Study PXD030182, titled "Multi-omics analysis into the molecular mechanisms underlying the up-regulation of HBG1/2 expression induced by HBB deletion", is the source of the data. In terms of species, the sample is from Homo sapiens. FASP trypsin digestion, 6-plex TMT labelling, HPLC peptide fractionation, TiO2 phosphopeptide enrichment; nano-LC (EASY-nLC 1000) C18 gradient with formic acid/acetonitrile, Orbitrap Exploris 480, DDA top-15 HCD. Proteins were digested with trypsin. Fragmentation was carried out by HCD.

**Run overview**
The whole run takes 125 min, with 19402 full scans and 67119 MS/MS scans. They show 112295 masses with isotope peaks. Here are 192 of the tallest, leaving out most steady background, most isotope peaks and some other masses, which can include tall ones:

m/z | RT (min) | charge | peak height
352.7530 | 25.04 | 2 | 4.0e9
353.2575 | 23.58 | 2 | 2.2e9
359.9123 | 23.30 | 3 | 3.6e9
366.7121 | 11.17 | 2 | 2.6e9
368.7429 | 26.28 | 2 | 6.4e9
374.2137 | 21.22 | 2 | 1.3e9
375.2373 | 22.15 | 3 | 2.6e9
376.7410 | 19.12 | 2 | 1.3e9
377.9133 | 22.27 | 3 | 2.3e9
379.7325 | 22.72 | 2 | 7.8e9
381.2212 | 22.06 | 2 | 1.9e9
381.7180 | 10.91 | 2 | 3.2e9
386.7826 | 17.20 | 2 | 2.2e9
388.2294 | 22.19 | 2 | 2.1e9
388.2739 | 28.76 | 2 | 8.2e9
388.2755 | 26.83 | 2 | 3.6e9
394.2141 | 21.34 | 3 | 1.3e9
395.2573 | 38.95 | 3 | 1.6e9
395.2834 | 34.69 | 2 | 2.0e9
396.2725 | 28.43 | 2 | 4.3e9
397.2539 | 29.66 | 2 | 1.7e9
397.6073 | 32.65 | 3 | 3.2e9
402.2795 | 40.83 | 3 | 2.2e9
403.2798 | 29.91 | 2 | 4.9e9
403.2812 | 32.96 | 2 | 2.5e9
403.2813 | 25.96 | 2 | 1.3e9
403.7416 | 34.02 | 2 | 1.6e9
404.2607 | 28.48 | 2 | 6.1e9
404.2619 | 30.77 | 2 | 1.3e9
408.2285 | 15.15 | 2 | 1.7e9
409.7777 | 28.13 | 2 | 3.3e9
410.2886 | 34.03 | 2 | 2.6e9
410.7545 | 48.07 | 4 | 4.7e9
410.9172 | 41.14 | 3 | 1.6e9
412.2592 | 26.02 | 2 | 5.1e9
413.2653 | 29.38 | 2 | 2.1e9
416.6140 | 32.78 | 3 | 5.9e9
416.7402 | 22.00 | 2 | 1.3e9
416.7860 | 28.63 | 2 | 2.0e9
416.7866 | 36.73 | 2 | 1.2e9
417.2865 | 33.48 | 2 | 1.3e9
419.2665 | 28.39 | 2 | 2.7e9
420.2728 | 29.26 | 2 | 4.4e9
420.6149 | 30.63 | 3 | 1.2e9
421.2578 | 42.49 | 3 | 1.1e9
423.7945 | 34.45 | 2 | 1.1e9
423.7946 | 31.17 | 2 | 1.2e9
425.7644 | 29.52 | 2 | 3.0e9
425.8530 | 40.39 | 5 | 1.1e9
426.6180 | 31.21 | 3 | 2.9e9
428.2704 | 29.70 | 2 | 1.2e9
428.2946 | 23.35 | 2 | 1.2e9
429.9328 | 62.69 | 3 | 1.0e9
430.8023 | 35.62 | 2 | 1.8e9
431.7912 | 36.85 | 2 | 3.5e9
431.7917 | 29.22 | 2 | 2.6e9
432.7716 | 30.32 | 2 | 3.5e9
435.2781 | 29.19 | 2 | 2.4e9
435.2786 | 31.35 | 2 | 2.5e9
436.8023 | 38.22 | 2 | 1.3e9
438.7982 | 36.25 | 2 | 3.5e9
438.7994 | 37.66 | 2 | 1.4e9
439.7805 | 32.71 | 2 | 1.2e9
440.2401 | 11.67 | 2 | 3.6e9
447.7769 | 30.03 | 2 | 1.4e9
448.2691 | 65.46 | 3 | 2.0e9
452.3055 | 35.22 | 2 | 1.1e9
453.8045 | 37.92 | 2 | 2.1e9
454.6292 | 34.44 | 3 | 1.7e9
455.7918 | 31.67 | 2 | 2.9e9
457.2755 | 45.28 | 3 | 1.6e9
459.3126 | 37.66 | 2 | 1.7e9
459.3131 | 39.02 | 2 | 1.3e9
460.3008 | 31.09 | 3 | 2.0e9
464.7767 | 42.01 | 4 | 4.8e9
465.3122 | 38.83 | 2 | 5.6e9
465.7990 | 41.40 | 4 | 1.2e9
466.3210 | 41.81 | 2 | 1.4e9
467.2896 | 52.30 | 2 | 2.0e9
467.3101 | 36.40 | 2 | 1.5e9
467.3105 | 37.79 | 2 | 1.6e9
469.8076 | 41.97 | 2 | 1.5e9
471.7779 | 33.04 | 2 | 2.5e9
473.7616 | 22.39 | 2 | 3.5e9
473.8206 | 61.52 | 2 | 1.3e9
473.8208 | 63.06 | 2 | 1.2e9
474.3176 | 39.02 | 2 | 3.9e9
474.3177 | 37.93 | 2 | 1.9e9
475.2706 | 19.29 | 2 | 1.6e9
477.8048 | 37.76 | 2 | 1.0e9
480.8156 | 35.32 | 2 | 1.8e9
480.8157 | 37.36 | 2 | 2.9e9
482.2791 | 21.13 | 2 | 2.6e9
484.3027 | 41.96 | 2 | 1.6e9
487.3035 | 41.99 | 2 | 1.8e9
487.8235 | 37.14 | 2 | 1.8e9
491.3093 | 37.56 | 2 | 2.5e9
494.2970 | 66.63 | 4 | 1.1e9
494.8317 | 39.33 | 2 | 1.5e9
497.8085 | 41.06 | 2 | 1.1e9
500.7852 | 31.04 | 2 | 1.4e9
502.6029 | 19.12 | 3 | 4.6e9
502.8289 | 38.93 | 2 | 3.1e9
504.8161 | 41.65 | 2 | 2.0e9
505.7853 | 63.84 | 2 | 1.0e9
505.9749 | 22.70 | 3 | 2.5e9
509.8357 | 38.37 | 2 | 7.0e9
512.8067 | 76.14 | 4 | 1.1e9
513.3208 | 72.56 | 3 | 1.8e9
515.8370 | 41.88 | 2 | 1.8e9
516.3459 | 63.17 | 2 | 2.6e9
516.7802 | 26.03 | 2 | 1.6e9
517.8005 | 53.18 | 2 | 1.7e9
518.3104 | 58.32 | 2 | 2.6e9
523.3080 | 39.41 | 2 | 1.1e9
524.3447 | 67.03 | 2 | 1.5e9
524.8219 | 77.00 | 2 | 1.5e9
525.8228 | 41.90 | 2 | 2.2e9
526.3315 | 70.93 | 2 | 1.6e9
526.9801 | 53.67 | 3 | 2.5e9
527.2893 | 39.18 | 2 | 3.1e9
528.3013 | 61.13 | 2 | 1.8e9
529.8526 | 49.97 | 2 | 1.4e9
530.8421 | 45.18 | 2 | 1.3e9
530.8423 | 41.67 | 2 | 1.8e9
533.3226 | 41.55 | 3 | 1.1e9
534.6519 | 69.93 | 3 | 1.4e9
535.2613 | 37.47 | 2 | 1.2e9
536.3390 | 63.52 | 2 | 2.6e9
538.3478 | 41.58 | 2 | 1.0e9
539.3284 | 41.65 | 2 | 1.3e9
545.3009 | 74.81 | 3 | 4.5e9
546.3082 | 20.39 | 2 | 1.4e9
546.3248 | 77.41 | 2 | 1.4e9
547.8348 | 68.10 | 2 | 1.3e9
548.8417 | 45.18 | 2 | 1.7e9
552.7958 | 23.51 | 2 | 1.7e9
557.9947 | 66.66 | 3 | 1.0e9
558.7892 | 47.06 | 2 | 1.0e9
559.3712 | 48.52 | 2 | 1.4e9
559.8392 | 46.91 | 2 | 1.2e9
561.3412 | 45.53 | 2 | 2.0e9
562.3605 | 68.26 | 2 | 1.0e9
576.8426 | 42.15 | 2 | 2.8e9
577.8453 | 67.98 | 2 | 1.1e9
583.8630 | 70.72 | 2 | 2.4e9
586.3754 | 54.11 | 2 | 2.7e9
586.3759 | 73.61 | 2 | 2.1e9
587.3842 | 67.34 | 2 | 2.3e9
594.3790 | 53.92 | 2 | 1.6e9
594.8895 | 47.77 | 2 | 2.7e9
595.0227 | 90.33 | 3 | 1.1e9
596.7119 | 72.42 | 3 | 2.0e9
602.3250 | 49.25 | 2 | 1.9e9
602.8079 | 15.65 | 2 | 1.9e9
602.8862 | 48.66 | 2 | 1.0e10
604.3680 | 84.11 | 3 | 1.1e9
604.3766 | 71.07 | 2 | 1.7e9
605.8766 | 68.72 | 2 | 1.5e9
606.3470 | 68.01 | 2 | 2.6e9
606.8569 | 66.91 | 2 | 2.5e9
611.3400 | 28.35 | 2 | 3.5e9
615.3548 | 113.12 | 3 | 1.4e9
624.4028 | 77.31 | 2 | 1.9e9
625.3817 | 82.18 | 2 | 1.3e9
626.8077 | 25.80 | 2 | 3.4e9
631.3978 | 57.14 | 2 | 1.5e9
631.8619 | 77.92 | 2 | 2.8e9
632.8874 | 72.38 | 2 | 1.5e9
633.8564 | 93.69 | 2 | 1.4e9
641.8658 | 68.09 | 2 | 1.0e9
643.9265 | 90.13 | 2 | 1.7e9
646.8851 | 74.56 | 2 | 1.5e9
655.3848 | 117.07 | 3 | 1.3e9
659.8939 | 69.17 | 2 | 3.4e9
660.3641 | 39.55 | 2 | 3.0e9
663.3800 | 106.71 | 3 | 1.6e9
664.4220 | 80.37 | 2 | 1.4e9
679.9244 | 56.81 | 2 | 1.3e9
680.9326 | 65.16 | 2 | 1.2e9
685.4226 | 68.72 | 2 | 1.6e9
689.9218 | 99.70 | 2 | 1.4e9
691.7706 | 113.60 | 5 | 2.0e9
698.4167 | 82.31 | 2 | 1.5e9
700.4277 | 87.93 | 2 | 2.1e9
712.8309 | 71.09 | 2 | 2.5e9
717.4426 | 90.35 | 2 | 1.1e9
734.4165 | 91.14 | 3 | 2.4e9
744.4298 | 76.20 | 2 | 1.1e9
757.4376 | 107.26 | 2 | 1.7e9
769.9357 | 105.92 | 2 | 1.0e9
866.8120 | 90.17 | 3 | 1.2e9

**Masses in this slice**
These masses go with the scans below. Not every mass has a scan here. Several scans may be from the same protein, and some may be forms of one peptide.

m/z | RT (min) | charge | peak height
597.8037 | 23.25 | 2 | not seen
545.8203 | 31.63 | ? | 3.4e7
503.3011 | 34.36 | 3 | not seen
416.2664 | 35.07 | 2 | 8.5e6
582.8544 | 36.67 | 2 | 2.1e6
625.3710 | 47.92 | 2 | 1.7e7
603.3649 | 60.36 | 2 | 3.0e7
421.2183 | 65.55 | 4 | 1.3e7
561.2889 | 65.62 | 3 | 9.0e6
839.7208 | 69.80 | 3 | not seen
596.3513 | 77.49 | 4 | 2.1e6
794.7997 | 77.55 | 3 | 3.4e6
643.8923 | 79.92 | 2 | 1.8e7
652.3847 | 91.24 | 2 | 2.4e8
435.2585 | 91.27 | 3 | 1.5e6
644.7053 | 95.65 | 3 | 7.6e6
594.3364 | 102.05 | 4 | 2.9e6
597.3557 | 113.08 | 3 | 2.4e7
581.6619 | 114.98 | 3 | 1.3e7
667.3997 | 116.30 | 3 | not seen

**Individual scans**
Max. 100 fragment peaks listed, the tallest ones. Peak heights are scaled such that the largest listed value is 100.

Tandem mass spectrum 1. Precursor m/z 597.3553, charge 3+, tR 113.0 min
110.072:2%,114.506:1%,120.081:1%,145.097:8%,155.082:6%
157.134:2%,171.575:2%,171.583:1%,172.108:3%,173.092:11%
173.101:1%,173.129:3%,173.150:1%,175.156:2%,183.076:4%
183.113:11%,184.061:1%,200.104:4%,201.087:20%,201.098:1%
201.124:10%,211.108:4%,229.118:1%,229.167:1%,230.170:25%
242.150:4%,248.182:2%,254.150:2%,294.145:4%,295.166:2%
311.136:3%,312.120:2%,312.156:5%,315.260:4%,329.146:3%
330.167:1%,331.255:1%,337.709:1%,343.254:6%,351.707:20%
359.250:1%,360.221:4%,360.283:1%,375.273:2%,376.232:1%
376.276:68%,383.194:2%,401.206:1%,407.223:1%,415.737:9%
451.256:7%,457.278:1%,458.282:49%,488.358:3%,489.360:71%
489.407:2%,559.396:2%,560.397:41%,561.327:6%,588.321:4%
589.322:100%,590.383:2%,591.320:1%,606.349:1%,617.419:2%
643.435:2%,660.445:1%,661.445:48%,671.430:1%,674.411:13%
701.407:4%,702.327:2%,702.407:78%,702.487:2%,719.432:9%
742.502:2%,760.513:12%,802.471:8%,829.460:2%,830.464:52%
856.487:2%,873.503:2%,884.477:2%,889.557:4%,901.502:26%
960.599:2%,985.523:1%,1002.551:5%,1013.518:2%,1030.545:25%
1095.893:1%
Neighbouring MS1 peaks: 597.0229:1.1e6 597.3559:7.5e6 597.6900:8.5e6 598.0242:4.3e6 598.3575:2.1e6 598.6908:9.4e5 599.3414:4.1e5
Peak labels:
376.28 y1
489.36 y2
560.40 y3
661.45 y4
760.51 y5
889.56 y6
960.60 y7
343.25 b1
458.28 b2
589.32 b3
702.41 b4
830.46 b5
901.50 b6
1030.55 b7
359.25 y1-NH3
643.44 y4-H2O
742.50 y5-H2O
884.48 b6-NH3
1013.52 b7-NH3
315.26 a1
561.33 a3
674.41 a4
802.47 a5
873.50 a6
1002.55 a7
145.10 TA-CO internal
155.08 TA-H2O internal
172.11 QA-CO internal
173.09 TA internal
173.13 VT-CO internal
183.08 AE-H2O internal
183.11 VT-H2O internal
200.10 QA internal
201.09 AE internal
201.12 VT internal
211.11 EV-H2O internal
229.12 EV internal
242.15 LQ internal
311.14 QAE-H2O internal
312.16 EVT-H2O internal
329.15 QAE internal
330.17 EVT internal
401.21 AEVT internal
230.17 cleaved tag
Best hit: (tmt)-IDMLQAEVTALK(tmt) [99%]

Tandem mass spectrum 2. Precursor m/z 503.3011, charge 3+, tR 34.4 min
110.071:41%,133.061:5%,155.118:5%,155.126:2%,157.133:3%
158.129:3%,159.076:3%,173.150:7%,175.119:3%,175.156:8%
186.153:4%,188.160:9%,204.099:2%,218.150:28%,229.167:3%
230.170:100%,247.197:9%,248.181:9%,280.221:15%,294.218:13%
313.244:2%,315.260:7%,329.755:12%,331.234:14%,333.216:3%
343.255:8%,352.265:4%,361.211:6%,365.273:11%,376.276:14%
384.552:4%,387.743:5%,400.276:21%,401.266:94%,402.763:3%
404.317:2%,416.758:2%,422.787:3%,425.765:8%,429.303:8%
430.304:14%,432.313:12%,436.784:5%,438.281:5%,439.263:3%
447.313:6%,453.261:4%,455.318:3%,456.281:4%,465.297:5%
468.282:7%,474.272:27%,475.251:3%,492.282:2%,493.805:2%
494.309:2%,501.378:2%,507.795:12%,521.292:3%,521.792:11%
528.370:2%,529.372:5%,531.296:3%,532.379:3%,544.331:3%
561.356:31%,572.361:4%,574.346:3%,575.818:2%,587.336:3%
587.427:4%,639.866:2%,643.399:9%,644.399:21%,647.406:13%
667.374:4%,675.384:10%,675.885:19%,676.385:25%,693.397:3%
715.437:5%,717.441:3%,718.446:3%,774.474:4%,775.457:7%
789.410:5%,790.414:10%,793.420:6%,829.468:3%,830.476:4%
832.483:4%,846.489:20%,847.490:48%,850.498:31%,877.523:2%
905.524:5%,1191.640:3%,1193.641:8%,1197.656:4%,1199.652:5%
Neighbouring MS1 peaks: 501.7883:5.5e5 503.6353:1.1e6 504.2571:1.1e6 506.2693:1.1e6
Peak labels:
376.28 y1
447.31 y2
561.36 y3
676.39 y4
574.35 y6^2+
361.21 b1
475.25 b2
416.76 b3^2+
474.27 b4^2+
531.30 b5^2+
429.30 y2-H2O
544.33 y3-NH3
333.22 a1
230.17 cleaved tag
Best hit: (tmt)-MNK(tmt)N(deam)NAK(tmt) [90%]

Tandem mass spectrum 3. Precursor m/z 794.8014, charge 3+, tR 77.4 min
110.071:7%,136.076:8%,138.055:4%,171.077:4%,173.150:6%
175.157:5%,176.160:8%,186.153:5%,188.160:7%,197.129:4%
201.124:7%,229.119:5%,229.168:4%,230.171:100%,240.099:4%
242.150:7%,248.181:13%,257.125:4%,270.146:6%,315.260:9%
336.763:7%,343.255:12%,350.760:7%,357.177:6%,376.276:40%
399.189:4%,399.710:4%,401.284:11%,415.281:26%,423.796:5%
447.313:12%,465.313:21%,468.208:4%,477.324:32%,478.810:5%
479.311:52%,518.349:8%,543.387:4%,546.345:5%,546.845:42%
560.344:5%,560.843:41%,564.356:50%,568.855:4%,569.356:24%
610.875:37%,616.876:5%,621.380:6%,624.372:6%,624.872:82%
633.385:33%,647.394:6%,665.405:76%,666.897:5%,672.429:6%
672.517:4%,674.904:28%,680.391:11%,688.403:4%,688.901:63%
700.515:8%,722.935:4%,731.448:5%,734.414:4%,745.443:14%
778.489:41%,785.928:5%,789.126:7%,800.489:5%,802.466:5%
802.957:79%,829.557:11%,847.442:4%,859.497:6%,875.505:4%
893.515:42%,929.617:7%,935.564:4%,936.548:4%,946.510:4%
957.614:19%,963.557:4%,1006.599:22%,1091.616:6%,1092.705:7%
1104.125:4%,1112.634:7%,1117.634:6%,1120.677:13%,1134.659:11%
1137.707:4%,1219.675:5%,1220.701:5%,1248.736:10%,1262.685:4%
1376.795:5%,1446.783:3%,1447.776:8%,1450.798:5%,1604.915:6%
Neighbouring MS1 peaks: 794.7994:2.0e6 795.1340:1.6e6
Peak labels:
376.28 y1
477.32 y2
564.36 y3
665.41 y4
778.49 y5
893.52 y6
1006.60 y7
1134.66 y8
343.26 b1
700.52 b2
350.76 b2^2+
829.56 b3
415.28 b3^2+
957.61 b4
479.31 b4^2+
1120.68 b5
560.84 b5^2+
1248.74 b6
624.87 b6^2+
1376.80 b7
688.90 b7^2+
745.44 b8^2+
1604.92 b9
802.96 b9^2+
859.50 b10^2+
546.35 y3-H2O
647.39 y4-H2O
875.51 y6-H2O
1117.63 y8-NH3
680.39 b7-NH3^2+
315.26 a1
672.52 a2
929.62 a4
789.13 prec-NH3^3+
201.12 LD-CO internal
229.12 LD internal
242.15 QL internal
257.13 QQ internal
357.18 QLD internal
136.08 imm(Y)
230.17 cleaved tag
Best hit: (tmt)-LK(tmt)EQYQQLDITSTK(tmt) [99%]

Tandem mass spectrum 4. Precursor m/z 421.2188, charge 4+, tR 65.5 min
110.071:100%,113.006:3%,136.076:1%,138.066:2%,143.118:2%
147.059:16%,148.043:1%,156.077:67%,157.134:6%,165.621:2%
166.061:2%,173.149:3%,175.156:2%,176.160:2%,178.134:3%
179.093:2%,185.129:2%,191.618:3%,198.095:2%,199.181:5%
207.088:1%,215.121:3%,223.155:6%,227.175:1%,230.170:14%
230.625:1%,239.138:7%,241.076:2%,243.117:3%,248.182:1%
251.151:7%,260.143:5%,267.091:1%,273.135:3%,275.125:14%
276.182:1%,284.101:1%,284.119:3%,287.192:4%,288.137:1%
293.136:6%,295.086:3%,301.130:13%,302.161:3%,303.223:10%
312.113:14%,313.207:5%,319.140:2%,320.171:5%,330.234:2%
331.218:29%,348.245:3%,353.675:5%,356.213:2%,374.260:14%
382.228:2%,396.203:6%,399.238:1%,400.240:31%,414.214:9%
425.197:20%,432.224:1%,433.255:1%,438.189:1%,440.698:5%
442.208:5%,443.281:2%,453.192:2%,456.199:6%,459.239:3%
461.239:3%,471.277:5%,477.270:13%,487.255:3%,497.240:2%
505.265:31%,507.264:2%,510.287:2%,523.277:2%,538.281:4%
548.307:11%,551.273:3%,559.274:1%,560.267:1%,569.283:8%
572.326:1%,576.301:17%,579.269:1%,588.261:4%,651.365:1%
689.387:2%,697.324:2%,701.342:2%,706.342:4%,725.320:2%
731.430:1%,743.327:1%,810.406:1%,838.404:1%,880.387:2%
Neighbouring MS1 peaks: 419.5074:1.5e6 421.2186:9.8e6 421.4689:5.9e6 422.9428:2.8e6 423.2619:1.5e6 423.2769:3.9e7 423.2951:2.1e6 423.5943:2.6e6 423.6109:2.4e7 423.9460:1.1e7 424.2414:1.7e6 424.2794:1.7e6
Peak labels:
156.08 y1
293.14 y2
456.20 y3
569.28 y4
706.34 y5
353.68 y5^2+
880.39 y6
440.70 y6^2+
497.24 y7^2+
331.22 b1
505.27 b2
576.30 b3
689.39 b4
138.07 y1-H2O
275.13 y2-H2O
438.19 y3-H2O
551.27 y4-H2O
487.26 b2-H2O
303.22 a1
477.27 a2
548.31 a3
157.13 AI-CO internal
185.13 AI internal
199.18 IL-CO internal
223.16 HI-CO internal
227.18 IL internal
251.15 HI internal
260.14 LC[+71.0371]-CO internal
273.14 YH-CO internal
284.12 C[+71.0371]H-CO internal
288.14 LC[+71.0371] internal
301.13 YH internal
312.11 C[+71.0371]H internal
414.21 HIY internal
425.20 LC[+71.0371]H internal
538.28 ILC[+71.0371]H internal
588.26 C[+71.0371]HIY internal
110.07 imm(H)
136.08 imm(Y)
230.17 cleaved tag
Best hit: [+229.1629]-TC[+71.0371]AILC[+71.0371]HIYHH [90%]

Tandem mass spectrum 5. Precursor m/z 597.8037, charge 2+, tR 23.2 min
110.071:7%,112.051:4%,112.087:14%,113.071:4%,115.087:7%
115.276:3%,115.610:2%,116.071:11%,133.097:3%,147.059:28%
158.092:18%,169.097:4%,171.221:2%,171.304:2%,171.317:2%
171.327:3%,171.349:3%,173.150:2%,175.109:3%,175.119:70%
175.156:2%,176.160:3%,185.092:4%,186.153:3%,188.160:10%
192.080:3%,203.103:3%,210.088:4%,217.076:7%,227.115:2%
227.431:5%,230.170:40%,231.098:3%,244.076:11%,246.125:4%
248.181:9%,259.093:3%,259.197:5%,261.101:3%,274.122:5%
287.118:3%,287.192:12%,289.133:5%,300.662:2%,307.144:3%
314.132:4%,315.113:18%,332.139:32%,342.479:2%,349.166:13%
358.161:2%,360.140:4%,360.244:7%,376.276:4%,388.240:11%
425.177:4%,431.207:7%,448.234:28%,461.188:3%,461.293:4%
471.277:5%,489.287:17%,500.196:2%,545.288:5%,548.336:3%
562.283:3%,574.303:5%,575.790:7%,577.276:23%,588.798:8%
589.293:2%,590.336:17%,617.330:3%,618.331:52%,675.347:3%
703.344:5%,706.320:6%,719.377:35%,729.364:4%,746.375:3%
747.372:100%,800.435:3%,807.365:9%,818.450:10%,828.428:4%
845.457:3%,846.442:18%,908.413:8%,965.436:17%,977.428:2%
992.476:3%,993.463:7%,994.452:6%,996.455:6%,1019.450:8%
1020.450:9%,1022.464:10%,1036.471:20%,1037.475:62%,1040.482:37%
Peak labels:
175.12 y1
349.17 y2
448.23 y3
577.28 y4
706.32 y5
807.37 y6
908.41 y7
287.19 b1
388.24 b2
489.29 b3
618.33 b4
747.37 b5
846.44 b6
158.09 y1-NH3
332.14 y2-NH3
431.21 y3-NH3
471.28 b3-H2O
729.36 b5-H2O
828.43 b6-H2O
259.20 a1
360.24 a2
461.29 a3
590.34 a4
719.38 a5
818.45 a6
588.80 prec-H2O^2+
589.29 prec-NH3^2+
175.11 TT-CO internal
185.09 TT-H2O internal
203.10 TT internal
231.10 TE internal
246.13 VC[+71.0371]-CO internal
259.09 EE internal
274.12 VC[+71.0371] internal
358.16 EEV internal
360.14 TEE internal
461.19 TTEE internal
112.09 imm(R-NH3)
230.17 cleaved tag
Best hit: [+229.1629]-GTTEEVC[+71.0371]R [90%]

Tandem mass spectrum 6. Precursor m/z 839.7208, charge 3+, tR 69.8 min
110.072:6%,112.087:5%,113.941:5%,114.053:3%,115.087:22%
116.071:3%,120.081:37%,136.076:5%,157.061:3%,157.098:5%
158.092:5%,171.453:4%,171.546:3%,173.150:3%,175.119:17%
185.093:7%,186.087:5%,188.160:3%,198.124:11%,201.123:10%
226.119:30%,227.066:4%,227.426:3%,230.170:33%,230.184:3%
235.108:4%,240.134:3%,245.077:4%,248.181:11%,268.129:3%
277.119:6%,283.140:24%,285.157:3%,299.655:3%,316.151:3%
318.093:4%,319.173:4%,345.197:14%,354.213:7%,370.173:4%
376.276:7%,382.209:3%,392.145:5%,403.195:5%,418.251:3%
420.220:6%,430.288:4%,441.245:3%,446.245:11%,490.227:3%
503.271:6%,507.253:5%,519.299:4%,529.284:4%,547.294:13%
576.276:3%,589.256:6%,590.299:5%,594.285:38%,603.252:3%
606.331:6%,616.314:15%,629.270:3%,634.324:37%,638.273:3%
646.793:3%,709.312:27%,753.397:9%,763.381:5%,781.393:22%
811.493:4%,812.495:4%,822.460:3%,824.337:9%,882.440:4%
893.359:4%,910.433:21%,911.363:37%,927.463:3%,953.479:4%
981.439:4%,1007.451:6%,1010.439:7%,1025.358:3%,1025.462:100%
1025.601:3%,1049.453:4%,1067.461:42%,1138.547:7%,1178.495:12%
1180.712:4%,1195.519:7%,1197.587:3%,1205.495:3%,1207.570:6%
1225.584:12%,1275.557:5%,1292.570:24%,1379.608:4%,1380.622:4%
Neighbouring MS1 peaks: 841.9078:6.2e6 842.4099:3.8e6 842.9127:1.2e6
Peak labels:
175.12 y1
319.17 y3
420.22 y4
507.25 y5
594.29 y6
709.31 y7
824.34 y8
911.36 y9
1010.44 y10
1067.46 y11
1195.52 y12
1292.57 y13
646.79 y13^2+
1379.61 y14
345.20 b1
446.25 b2
547.29 b3
634.32 b4
781.39 b5
910.43 b6
1025.46 b7
1138.55 b8
1225.58 b9
158.09 y1-NH3
403.20 y4-NH3
490.23 y5-NH3
576.28 y6-H2O
893.36 y9-H2O
1049.45 y11-H2O
1178.50 y12-NH3
589.26 y12-H2O^2+
638.27 y13-NH3^2+
529.28 b3-H2O
616.31 b4-H2O
763.38 b5-H2O
1007.45 b7-H2O
1207.57 b9-H2O
418.25 a2
519.30 a3
606.33 a4
753.40 a5
882.44 a6
1197.59 a9
157.10 GV internal
185.09 SP internal
186.09 QG internal
198.12 PQ-CO internal
201.12 IS internal
226.12 PQ internal
227.07 ED-H2O internal
235.11 SF internal
245.08 ED internal
277.12 FE internal
283.14 PQG internal
285.16 QGV internal
316.15 DIS internal
318.09 SDD internal
370.17 SPQG internal
382.21 PQGV internal
392.15 FED internal
112.09 imm(R-NH3)
120.08 imm(F)
230.17 cleaved tag
1380.62 y14 isotope
Best hit: (tmt)-DTTSFEDISPQGVSDDSSTGSR [99%]

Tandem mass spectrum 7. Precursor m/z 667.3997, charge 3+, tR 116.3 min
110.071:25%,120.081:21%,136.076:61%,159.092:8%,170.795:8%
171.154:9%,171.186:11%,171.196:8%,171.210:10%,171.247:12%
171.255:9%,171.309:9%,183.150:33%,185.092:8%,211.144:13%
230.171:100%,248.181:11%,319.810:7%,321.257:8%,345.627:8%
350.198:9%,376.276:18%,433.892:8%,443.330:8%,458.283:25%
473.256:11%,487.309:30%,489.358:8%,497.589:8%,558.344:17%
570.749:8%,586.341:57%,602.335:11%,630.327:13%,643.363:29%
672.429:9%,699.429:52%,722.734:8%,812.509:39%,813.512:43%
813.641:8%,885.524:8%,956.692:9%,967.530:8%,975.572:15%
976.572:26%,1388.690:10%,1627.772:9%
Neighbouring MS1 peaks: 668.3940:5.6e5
Peak labels: -
Best hit: no confident match

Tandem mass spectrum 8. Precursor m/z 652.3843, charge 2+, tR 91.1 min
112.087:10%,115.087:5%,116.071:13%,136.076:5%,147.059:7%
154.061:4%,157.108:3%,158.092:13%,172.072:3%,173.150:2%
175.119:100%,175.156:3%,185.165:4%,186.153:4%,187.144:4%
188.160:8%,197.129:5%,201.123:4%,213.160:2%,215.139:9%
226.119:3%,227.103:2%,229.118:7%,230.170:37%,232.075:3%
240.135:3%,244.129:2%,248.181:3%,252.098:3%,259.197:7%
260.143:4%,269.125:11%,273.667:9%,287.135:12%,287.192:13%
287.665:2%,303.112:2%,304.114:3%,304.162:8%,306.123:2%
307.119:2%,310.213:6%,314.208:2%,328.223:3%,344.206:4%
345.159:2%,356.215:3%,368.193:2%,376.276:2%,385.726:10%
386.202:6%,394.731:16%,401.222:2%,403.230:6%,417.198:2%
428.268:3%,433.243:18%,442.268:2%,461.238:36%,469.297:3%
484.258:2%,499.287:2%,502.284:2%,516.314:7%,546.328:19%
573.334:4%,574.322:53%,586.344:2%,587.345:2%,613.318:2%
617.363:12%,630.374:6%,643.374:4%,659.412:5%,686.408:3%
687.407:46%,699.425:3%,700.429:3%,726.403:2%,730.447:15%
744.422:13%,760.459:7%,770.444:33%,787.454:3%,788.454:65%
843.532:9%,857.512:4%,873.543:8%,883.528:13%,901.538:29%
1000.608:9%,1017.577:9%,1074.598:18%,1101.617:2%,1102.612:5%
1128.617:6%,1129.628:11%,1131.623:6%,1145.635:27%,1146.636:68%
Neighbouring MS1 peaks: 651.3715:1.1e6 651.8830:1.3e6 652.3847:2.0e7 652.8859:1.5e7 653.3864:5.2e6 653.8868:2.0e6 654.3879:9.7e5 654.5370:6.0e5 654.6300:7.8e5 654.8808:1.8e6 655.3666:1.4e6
Peak labels:
175.12 y1
304.16 y2
403.23 y3
516.31 y4
617.36 y5
730.45 y6
843.53 y7
1017.58 y8
287.19 b1
461.24 b2
574.32 b3
687.41 b4
788.45 b5
901.54 b6
1000.61 b7
157.11 y1-H2O
158.09 y1-NH3
287.14 y2-NH3
386.20 y3-NH3
499.29 y4-NH3
770.44 b5-H2O
883.53 b6-H2O
259.20 a1
433.24 a2
546.33 a3
659.41 a4
760.46 a5
873.54 a6
643.37 prec-H2O^2+
185.17 LV-CO internal
187.14 LT-CO internal
197.13 LT-H2O internal
201.12 VE-CO internal
213.16 LV internal
215.14 LT internal
229.12 VE internal
310.21 ILT-H2O internal
314.21 TLV internal
328.22 ILT internal
401.22 C[+71.0371]IL internal
112.09 imm(R-NH3)
230.17 cleaved tag
Best hit: [+229.1629]-GC[+71.0371]ILTLVER [90%]

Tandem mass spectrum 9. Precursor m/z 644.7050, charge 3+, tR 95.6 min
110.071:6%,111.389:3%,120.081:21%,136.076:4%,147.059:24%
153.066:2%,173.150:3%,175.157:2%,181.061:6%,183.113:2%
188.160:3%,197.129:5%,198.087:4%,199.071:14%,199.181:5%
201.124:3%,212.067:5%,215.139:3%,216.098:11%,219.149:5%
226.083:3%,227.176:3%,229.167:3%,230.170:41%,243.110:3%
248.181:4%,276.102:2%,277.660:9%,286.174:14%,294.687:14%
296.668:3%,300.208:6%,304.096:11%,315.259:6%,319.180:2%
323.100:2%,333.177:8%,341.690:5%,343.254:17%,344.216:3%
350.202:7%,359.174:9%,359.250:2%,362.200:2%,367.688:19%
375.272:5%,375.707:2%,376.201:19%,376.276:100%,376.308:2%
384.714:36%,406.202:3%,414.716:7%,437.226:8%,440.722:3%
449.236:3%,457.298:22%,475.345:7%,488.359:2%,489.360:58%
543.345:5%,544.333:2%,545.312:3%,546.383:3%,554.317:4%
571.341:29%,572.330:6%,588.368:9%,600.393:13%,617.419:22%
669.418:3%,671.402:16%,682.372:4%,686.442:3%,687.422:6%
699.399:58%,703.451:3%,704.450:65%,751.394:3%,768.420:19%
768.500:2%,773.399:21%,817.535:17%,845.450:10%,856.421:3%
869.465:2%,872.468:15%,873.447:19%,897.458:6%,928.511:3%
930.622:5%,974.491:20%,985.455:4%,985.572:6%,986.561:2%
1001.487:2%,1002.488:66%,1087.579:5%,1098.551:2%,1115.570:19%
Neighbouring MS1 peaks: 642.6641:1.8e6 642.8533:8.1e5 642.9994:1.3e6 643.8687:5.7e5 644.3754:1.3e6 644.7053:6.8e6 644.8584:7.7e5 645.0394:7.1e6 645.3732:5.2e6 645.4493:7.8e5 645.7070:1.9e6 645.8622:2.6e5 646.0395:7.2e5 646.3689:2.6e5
Peak labels:
376.28 y1
489.36 y2
617.42 y3
704.45 y4
817.54 y5
930.62 y6
343.25 b1
457.30 b2
571.34 b3
699.40 b4
873.45 b5
1002.49 b6
1115.57 b7
359.25 y1-NH3
600.39 y3-NH3
686.44 y4-H2O
687.42 y4-NH3
344.22 y4-NH3^2+
554.32 b3-NH3
682.37 b4-NH3
856.42 b5-NH3
985.46 b6-NH3
1098.55 b7-NH3
315.26 a1
543.35 a3
671.40 a4
845.45 a5
974.49 a6
1087.58 a7
183.11 LS-H2O internal
198.09 SQ-H2O internal
199.18 LL-CO internal
201.12 LS internal
216.10 SQ internal
227.18 LL internal
243.11 NQ internal
276.10 C[+71.0371]E-CO internal
304.10 C[+71.0371]E internal
230.17 cleaved tag
Best hit: [+229.1629]-LNNQC[+71.0371]ELLSQLK[+229.1629] [90%]

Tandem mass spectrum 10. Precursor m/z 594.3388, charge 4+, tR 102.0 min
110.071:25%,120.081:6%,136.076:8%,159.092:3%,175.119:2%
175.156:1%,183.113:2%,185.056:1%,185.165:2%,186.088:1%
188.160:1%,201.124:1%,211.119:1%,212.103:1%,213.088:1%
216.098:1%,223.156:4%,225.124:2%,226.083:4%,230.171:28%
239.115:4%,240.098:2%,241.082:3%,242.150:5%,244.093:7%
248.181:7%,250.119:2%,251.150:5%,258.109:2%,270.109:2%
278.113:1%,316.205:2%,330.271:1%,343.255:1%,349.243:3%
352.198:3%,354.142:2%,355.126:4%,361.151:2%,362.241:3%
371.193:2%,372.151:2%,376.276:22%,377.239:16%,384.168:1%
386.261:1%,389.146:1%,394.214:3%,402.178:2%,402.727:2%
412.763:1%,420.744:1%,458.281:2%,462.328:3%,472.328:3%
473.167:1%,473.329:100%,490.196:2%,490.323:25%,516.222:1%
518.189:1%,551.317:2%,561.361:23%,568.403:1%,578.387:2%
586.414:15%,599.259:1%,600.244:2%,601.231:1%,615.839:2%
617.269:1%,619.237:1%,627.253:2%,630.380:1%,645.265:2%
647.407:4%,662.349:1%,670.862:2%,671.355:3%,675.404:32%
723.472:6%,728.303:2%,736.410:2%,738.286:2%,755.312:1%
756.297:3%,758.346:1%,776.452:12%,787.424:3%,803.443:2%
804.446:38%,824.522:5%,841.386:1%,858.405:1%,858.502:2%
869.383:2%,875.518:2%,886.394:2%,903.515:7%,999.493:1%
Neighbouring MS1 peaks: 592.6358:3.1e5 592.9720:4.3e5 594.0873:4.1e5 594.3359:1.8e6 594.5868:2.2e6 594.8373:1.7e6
Peak labels:
376.28 y1
473.33 y2
586.41 y3
723.47 y4
362.24 y4^2+
824.52 y5
412.76 y5^2+
551.32 y7^2+
615.84 y8^2+
736.41 y10^2+
377.24 b1
490.32 b2
561.36 b3
675.40 b4
804.45 b5
903.52 b6
568.40 y3-H2O
670.86 y9-H2O^2+
671.36 y9-NH3^2+
787.42 b5-NH3
349.24 a1
462.33 a2
647.41 a4
776.45 a5
875.52 a6
186.09 AN internal
211.12 TH-CO internal
216.10 NE-CO internal
223.16 HL-CO internal
226.08 NE-H2O internal
239.12 TH internal
240.10 QE-H2O internal
242.15 LQ internal
244.09 NE internal
250.12 NY-CO internal
251.15 HL internal
258.11 QE internal
278.11 NY internal
352.20 THL internal
354.14 QEN-H2O internal
371.19 LQE internal
372.15 QEN internal
384.17 YTH-H2O internal
402.18 YTH internal
516.22 NYTH internal
110.07 imm(H)
120.08 imm(F)
136.08 imm(Y)
230.17 cleaved tag
Best hit: (tmt)-FLANEVLQENYTHLPK(tmt) [90%]

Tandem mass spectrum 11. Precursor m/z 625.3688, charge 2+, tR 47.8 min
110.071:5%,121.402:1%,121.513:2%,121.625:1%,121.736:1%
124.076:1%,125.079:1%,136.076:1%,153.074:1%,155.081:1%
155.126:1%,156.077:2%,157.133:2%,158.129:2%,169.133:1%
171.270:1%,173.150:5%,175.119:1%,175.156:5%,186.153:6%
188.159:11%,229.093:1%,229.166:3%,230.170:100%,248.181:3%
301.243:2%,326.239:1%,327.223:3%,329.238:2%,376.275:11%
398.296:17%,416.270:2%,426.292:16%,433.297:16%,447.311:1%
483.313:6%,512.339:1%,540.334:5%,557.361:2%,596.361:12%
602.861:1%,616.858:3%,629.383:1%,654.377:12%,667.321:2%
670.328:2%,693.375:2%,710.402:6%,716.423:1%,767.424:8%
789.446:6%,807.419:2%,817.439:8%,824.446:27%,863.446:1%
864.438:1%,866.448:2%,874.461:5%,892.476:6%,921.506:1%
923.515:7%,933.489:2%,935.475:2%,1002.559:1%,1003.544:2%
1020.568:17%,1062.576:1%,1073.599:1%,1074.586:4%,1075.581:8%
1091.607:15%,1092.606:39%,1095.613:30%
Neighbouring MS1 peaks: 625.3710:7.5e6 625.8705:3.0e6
Peak labels:
376.28 y1
433.30 y2
596.36 y3
710.40 y4
767.42 y5
824.45 y6
923.52 y7
327.22 b1
426.29 b2
483.31 b3
540.33 b4
654.38 b5
817.44 b6
874.46 b7
416.27 y2-NH3
693.38 y4-NH3
807.42 y6-NH3
398.30 a2
512.34 a4
789.45 a6
616.86 prec-NH3^2+
229.09 GGN internal
136.08 imm(Y)
230.17 cleaved tag
Best hit: (tmt)-PVGGNYGK(tmt) [99%]

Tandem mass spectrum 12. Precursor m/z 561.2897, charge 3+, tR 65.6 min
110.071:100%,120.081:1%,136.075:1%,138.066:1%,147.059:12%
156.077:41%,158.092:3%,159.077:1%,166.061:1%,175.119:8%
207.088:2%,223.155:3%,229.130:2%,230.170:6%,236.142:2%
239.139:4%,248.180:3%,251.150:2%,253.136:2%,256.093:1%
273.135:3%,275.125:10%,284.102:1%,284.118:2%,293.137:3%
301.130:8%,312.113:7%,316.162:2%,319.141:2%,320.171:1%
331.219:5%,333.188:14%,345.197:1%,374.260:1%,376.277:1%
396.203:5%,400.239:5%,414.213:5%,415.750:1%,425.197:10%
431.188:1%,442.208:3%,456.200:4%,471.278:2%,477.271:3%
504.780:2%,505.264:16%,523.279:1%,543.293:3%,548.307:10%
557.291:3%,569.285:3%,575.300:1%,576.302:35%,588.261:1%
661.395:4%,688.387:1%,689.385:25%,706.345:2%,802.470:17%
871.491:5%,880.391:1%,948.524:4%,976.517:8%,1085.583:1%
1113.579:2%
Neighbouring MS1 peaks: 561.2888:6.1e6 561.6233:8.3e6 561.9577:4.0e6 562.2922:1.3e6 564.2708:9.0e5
The same neutral mass as scan 4, at another charge and at about the same time. The peaks in common include that scan's b3, b4, y1, y2, y3, y4, y5 and y6.
Peak labels:
156.08 y1
293.14 y2
456.20 y3
569.29 y4
706.35 y5
880.39 y6
331.22 b1
505.26 b2
576.30 b3
689.39 b4
802.47 b5
976.52 b6
1113.58 b7
557.29 b7^2+
138.07 y1-H2O
275.13 y2-H2O
477.27 a2
548.31 a3
661.40 a4
948.52 a6
1085.58 a7
223.16 HI-CO internal
251.15 HI internal
273.14 YH-CO internal
284.12 C[+71.0371]H-CO internal
301.13 YH internal
312.11 C[+71.0371]H internal
414.21 HIY internal
425.20 LC[+71.0371]H internal
588.26 C[+71.0371]HIY internal
110.07 imm(H)
136.08 imm(Y)
230.17 cleaved tag
Best hit: [+229.1629]-TC[+71.0371]AILC[+71.0371]HIYHH [90%]

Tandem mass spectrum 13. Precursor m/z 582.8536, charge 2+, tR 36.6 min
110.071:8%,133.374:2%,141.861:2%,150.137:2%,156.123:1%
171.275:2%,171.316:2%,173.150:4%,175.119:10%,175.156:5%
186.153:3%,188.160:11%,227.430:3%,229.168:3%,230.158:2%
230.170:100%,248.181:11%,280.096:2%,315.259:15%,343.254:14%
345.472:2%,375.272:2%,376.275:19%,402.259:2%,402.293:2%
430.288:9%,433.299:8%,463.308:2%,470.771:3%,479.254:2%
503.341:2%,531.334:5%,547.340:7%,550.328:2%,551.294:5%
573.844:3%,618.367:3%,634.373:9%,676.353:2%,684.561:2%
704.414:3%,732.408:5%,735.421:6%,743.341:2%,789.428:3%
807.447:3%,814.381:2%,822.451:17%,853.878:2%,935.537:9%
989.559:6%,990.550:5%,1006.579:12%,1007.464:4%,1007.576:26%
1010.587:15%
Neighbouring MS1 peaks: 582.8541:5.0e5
Peak labels:
376.28 y1
433.30 y2
547.34 y3
634.37 y4
735.42 y5
822.45 y6
343.25 b1
430.29 b2
531.33 b3
618.37 b4
732.41 b5
789.43 b6
315.26 a1
402.29 a2
503.34 a3
704.41 a5
573.84 prec-H2O^2+
230.17 cleaved tag
Best hit: (tmt)-ISTSNGK(tmt) [60%]; (tmt)-LSTSNGK(tmt) [40%]

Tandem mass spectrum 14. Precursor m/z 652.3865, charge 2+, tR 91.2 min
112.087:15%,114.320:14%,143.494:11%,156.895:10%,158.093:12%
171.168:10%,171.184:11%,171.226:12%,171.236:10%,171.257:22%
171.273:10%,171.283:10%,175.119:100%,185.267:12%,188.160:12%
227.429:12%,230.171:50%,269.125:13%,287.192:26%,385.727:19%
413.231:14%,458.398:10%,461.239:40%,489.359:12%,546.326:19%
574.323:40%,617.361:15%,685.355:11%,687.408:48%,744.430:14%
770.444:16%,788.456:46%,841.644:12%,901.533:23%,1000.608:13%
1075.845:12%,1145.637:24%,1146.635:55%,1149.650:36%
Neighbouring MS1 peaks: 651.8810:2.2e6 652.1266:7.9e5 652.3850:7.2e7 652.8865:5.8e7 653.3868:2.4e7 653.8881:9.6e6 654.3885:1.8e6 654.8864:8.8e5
The same precursor as scan 8 and at about the same time. The peaks in common include that scan's b2, b3, b4, b5, b6, b7, y1 and y5.
Peak labels:
175.12 y1
617.36 y5
287.19 b1
461.24 b2
574.32 b3
687.41 b4
788.46 b5
901.53 b6
1000.61 b7
158.09 y1-NH3
770.44 b5-H2O
546.33 a3
112.09 imm(R-NH3)
230.17 cleaved tag
Best hit: [+229.1629]-GC[+71.0371]ILTLVER [90%]

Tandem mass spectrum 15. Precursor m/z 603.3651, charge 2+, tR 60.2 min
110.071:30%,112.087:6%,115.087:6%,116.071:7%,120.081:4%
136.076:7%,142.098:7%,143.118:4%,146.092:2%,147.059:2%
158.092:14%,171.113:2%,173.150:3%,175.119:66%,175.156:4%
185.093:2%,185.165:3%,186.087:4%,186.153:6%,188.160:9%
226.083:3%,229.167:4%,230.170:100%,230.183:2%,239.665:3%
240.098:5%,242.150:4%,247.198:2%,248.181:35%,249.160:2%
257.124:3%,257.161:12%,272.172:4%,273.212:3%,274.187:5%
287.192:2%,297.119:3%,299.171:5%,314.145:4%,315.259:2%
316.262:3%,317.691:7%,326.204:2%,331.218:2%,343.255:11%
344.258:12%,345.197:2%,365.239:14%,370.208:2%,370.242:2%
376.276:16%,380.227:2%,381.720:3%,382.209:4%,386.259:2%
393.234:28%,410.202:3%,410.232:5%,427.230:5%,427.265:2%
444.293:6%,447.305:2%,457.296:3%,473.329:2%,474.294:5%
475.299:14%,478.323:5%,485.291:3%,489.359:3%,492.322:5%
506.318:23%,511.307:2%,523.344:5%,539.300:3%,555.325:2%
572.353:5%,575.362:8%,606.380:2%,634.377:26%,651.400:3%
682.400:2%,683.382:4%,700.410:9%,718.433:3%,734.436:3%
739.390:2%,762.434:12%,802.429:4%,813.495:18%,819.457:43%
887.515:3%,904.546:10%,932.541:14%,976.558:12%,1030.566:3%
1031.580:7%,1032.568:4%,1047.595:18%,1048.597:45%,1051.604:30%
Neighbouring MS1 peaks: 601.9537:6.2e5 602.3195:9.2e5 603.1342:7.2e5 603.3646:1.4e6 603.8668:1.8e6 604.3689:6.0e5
Peak labels:
175.12 y1
274.19 y2
444.29 y4
572.35 y5
700.41 y6
813.50 y7
393.23 b1
506.32 b2
634.38 b3
762.43 b4
819.46 b5
932.54 b6
158.09 y1-NH3
257.16 y2-NH3
370.24 y3-NH3
427.27 y4-NH3
555.33 y5-NH3
683.38 y6-NH3
802.43 b5-NH3
365.24 a1
478.32 a2
606.38 a3
734.44 a4
904.55 a6
299.17 QGL internal
314.15 QQG internal
370.21 IQQ internal
427.23 IQQG internal
112.09 imm(R-NH3)
136.08 imm(Y)
230.17 cleaved tag
Best hit: (tmt)-YIQQGLVR [99%]

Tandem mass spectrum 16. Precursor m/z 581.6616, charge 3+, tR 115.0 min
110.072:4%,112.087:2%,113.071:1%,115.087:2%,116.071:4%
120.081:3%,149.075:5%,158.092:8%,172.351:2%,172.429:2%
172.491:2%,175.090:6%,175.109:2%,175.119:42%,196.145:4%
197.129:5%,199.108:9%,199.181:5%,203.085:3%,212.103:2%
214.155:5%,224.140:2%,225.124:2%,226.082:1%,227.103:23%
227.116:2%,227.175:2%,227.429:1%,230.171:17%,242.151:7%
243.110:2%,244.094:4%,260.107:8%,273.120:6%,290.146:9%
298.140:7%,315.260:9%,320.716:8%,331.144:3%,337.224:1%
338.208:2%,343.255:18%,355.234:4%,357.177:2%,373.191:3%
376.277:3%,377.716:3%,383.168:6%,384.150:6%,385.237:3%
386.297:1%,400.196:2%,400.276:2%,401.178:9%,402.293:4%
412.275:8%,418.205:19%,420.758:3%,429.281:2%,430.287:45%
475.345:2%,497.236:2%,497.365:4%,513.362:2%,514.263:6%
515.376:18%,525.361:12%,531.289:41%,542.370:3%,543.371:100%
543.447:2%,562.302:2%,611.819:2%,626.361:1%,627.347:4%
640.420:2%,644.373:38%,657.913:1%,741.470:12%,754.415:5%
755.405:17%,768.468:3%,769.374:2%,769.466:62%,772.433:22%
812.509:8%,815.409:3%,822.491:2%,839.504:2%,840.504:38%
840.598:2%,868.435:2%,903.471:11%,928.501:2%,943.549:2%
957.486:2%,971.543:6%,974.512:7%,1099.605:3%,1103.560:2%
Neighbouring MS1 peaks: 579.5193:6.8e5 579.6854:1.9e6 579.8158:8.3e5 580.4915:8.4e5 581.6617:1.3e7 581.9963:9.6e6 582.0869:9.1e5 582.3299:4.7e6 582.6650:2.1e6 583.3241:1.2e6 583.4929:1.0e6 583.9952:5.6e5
Peak labels:
175.12 y1
290.15 y2
418.21 y3
531.29 y4
644.37 y5
772.43 y6
903.47 y7
974.51 y8
1103.56 y9
343.26 b1
430.29 b2
543.37 b3
640.42 b4
769.47 b5
840.50 b6
971.54 b7
1099.61 b8
158.09 y1-NH3
273.12 y2-NH3
400.20 y3-H2O
401.18 y3-NH3
514.26 y4-NH3
626.36 y5-H2O
627.35 y5-NH3
754.42 y6-H2O
755.41 y6-NH3
377.72 y6-H2O^2+
957.49 y8-NH3
412.28 b2-H2O
525.36 b3-H2O
822.49 b6-H2O
315.26 a1
402.29 a2
515.38 a3
741.47 a5
812.51 a6
943.55 a7
175.09 AM-CO internal
199.11 PE-CO internal
199.18 LL-CO internal
203.09 AM internal
214.16 QL-CO internal
227.10 PE internal
227.18 LL internal
242.15 QL internal
244.09 QD internal
260.11 MQ internal
298.14 PEA internal
331.14 AMQ internal
355.23 QLL internal
357.18 LQD internal
373.19 MQL internal
112.09 imm(R-NH3)
230.17 cleaved tag
Best hit: (tmt)-ISLPEAMQLLQDR [99%]

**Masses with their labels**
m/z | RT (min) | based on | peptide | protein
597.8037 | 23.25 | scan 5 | [+229.1629]-GTTEEVC[+71.0371]R | EIF3CL (or a close relative)
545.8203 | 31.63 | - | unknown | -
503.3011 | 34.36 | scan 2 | (tmt)-MNK(tmt)N(deam)NAK(tmt) | EIF3CL (or a close relative)
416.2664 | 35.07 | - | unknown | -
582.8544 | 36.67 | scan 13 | (tmt)-ISTSNGK(tmt) (I or L uncertain) | MTA3 (or a close relative)
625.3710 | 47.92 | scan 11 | (tmt)-PVGGNYGK(tmt) | EIF3CL (or a close relative)
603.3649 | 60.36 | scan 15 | (tmt)-YIQQGLVR | RAB3IL1
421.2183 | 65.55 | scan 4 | [+229.1629]-TC[+71.0371]AILC[+71.0371]HIYHH | EIF3CL (or a close relative)
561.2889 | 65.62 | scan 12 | [+229.1629]-TC[+71.0371]AILC[+71.0371]HIYHH | EIF3CL (or a close relative)
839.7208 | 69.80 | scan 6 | (tmt)-DTTSFEDISPQGVSDDSSTGSR | CCDC88A
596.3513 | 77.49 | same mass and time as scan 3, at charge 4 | (tmt)-LK(tmt)EQYQQLDITSTK(tmt) | CCDC88A
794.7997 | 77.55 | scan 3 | (tmt)-LK(tmt)EQYQQLDITSTK(tmt) | CCDC88A
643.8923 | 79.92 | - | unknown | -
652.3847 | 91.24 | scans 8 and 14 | [+229.1629]-GC[+71.0371]ILTLVER | EIF3CL (or a close relative)
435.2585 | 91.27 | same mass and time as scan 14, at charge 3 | [+229.1629]-GC[+71.0371]ILTLVER | EIF3CL (or a close relative)
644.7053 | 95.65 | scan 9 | [+229.1629]-LNNQC[+71.0371]ELLSQLK[+229.1629] | CCDC88A
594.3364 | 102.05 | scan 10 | (tmt)-FLANEVLQENYTHLPK(tmt) | WEE1
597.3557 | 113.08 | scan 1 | (tmt)-IDMLQAEVTALK(tmt) | RAB3IL1
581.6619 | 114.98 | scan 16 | (tmt)-ISLPEAMQLLQDR | TSR1
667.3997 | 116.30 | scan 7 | unknown | -

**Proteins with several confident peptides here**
- Scans 1 and 15: 2 peptides of Guanine nucleotide exchange factor for Rab-3A (RAB3IL1, Q8TBN0). These scans cover residues 147-158 and 346-353 of its 382 residues.
- Scans 2, 4, 5, 8, 11, 12 and 14: 5 peptides of Eukaryotic translation initiation factor 3 subunit C-like protein (EIF3CL, B5ME19). These scans cover residues 26-33, 130-136, 443-451, 495-502 and 567-577 of its 914 residues. Each could also come from a close relative.
- Scans 3, 6 and 9: 3 peptides of Girdin (CCDC88A, Q3V6T2). These scans cover residues 1292-1317 and 1558-1579 of its 1871 residues.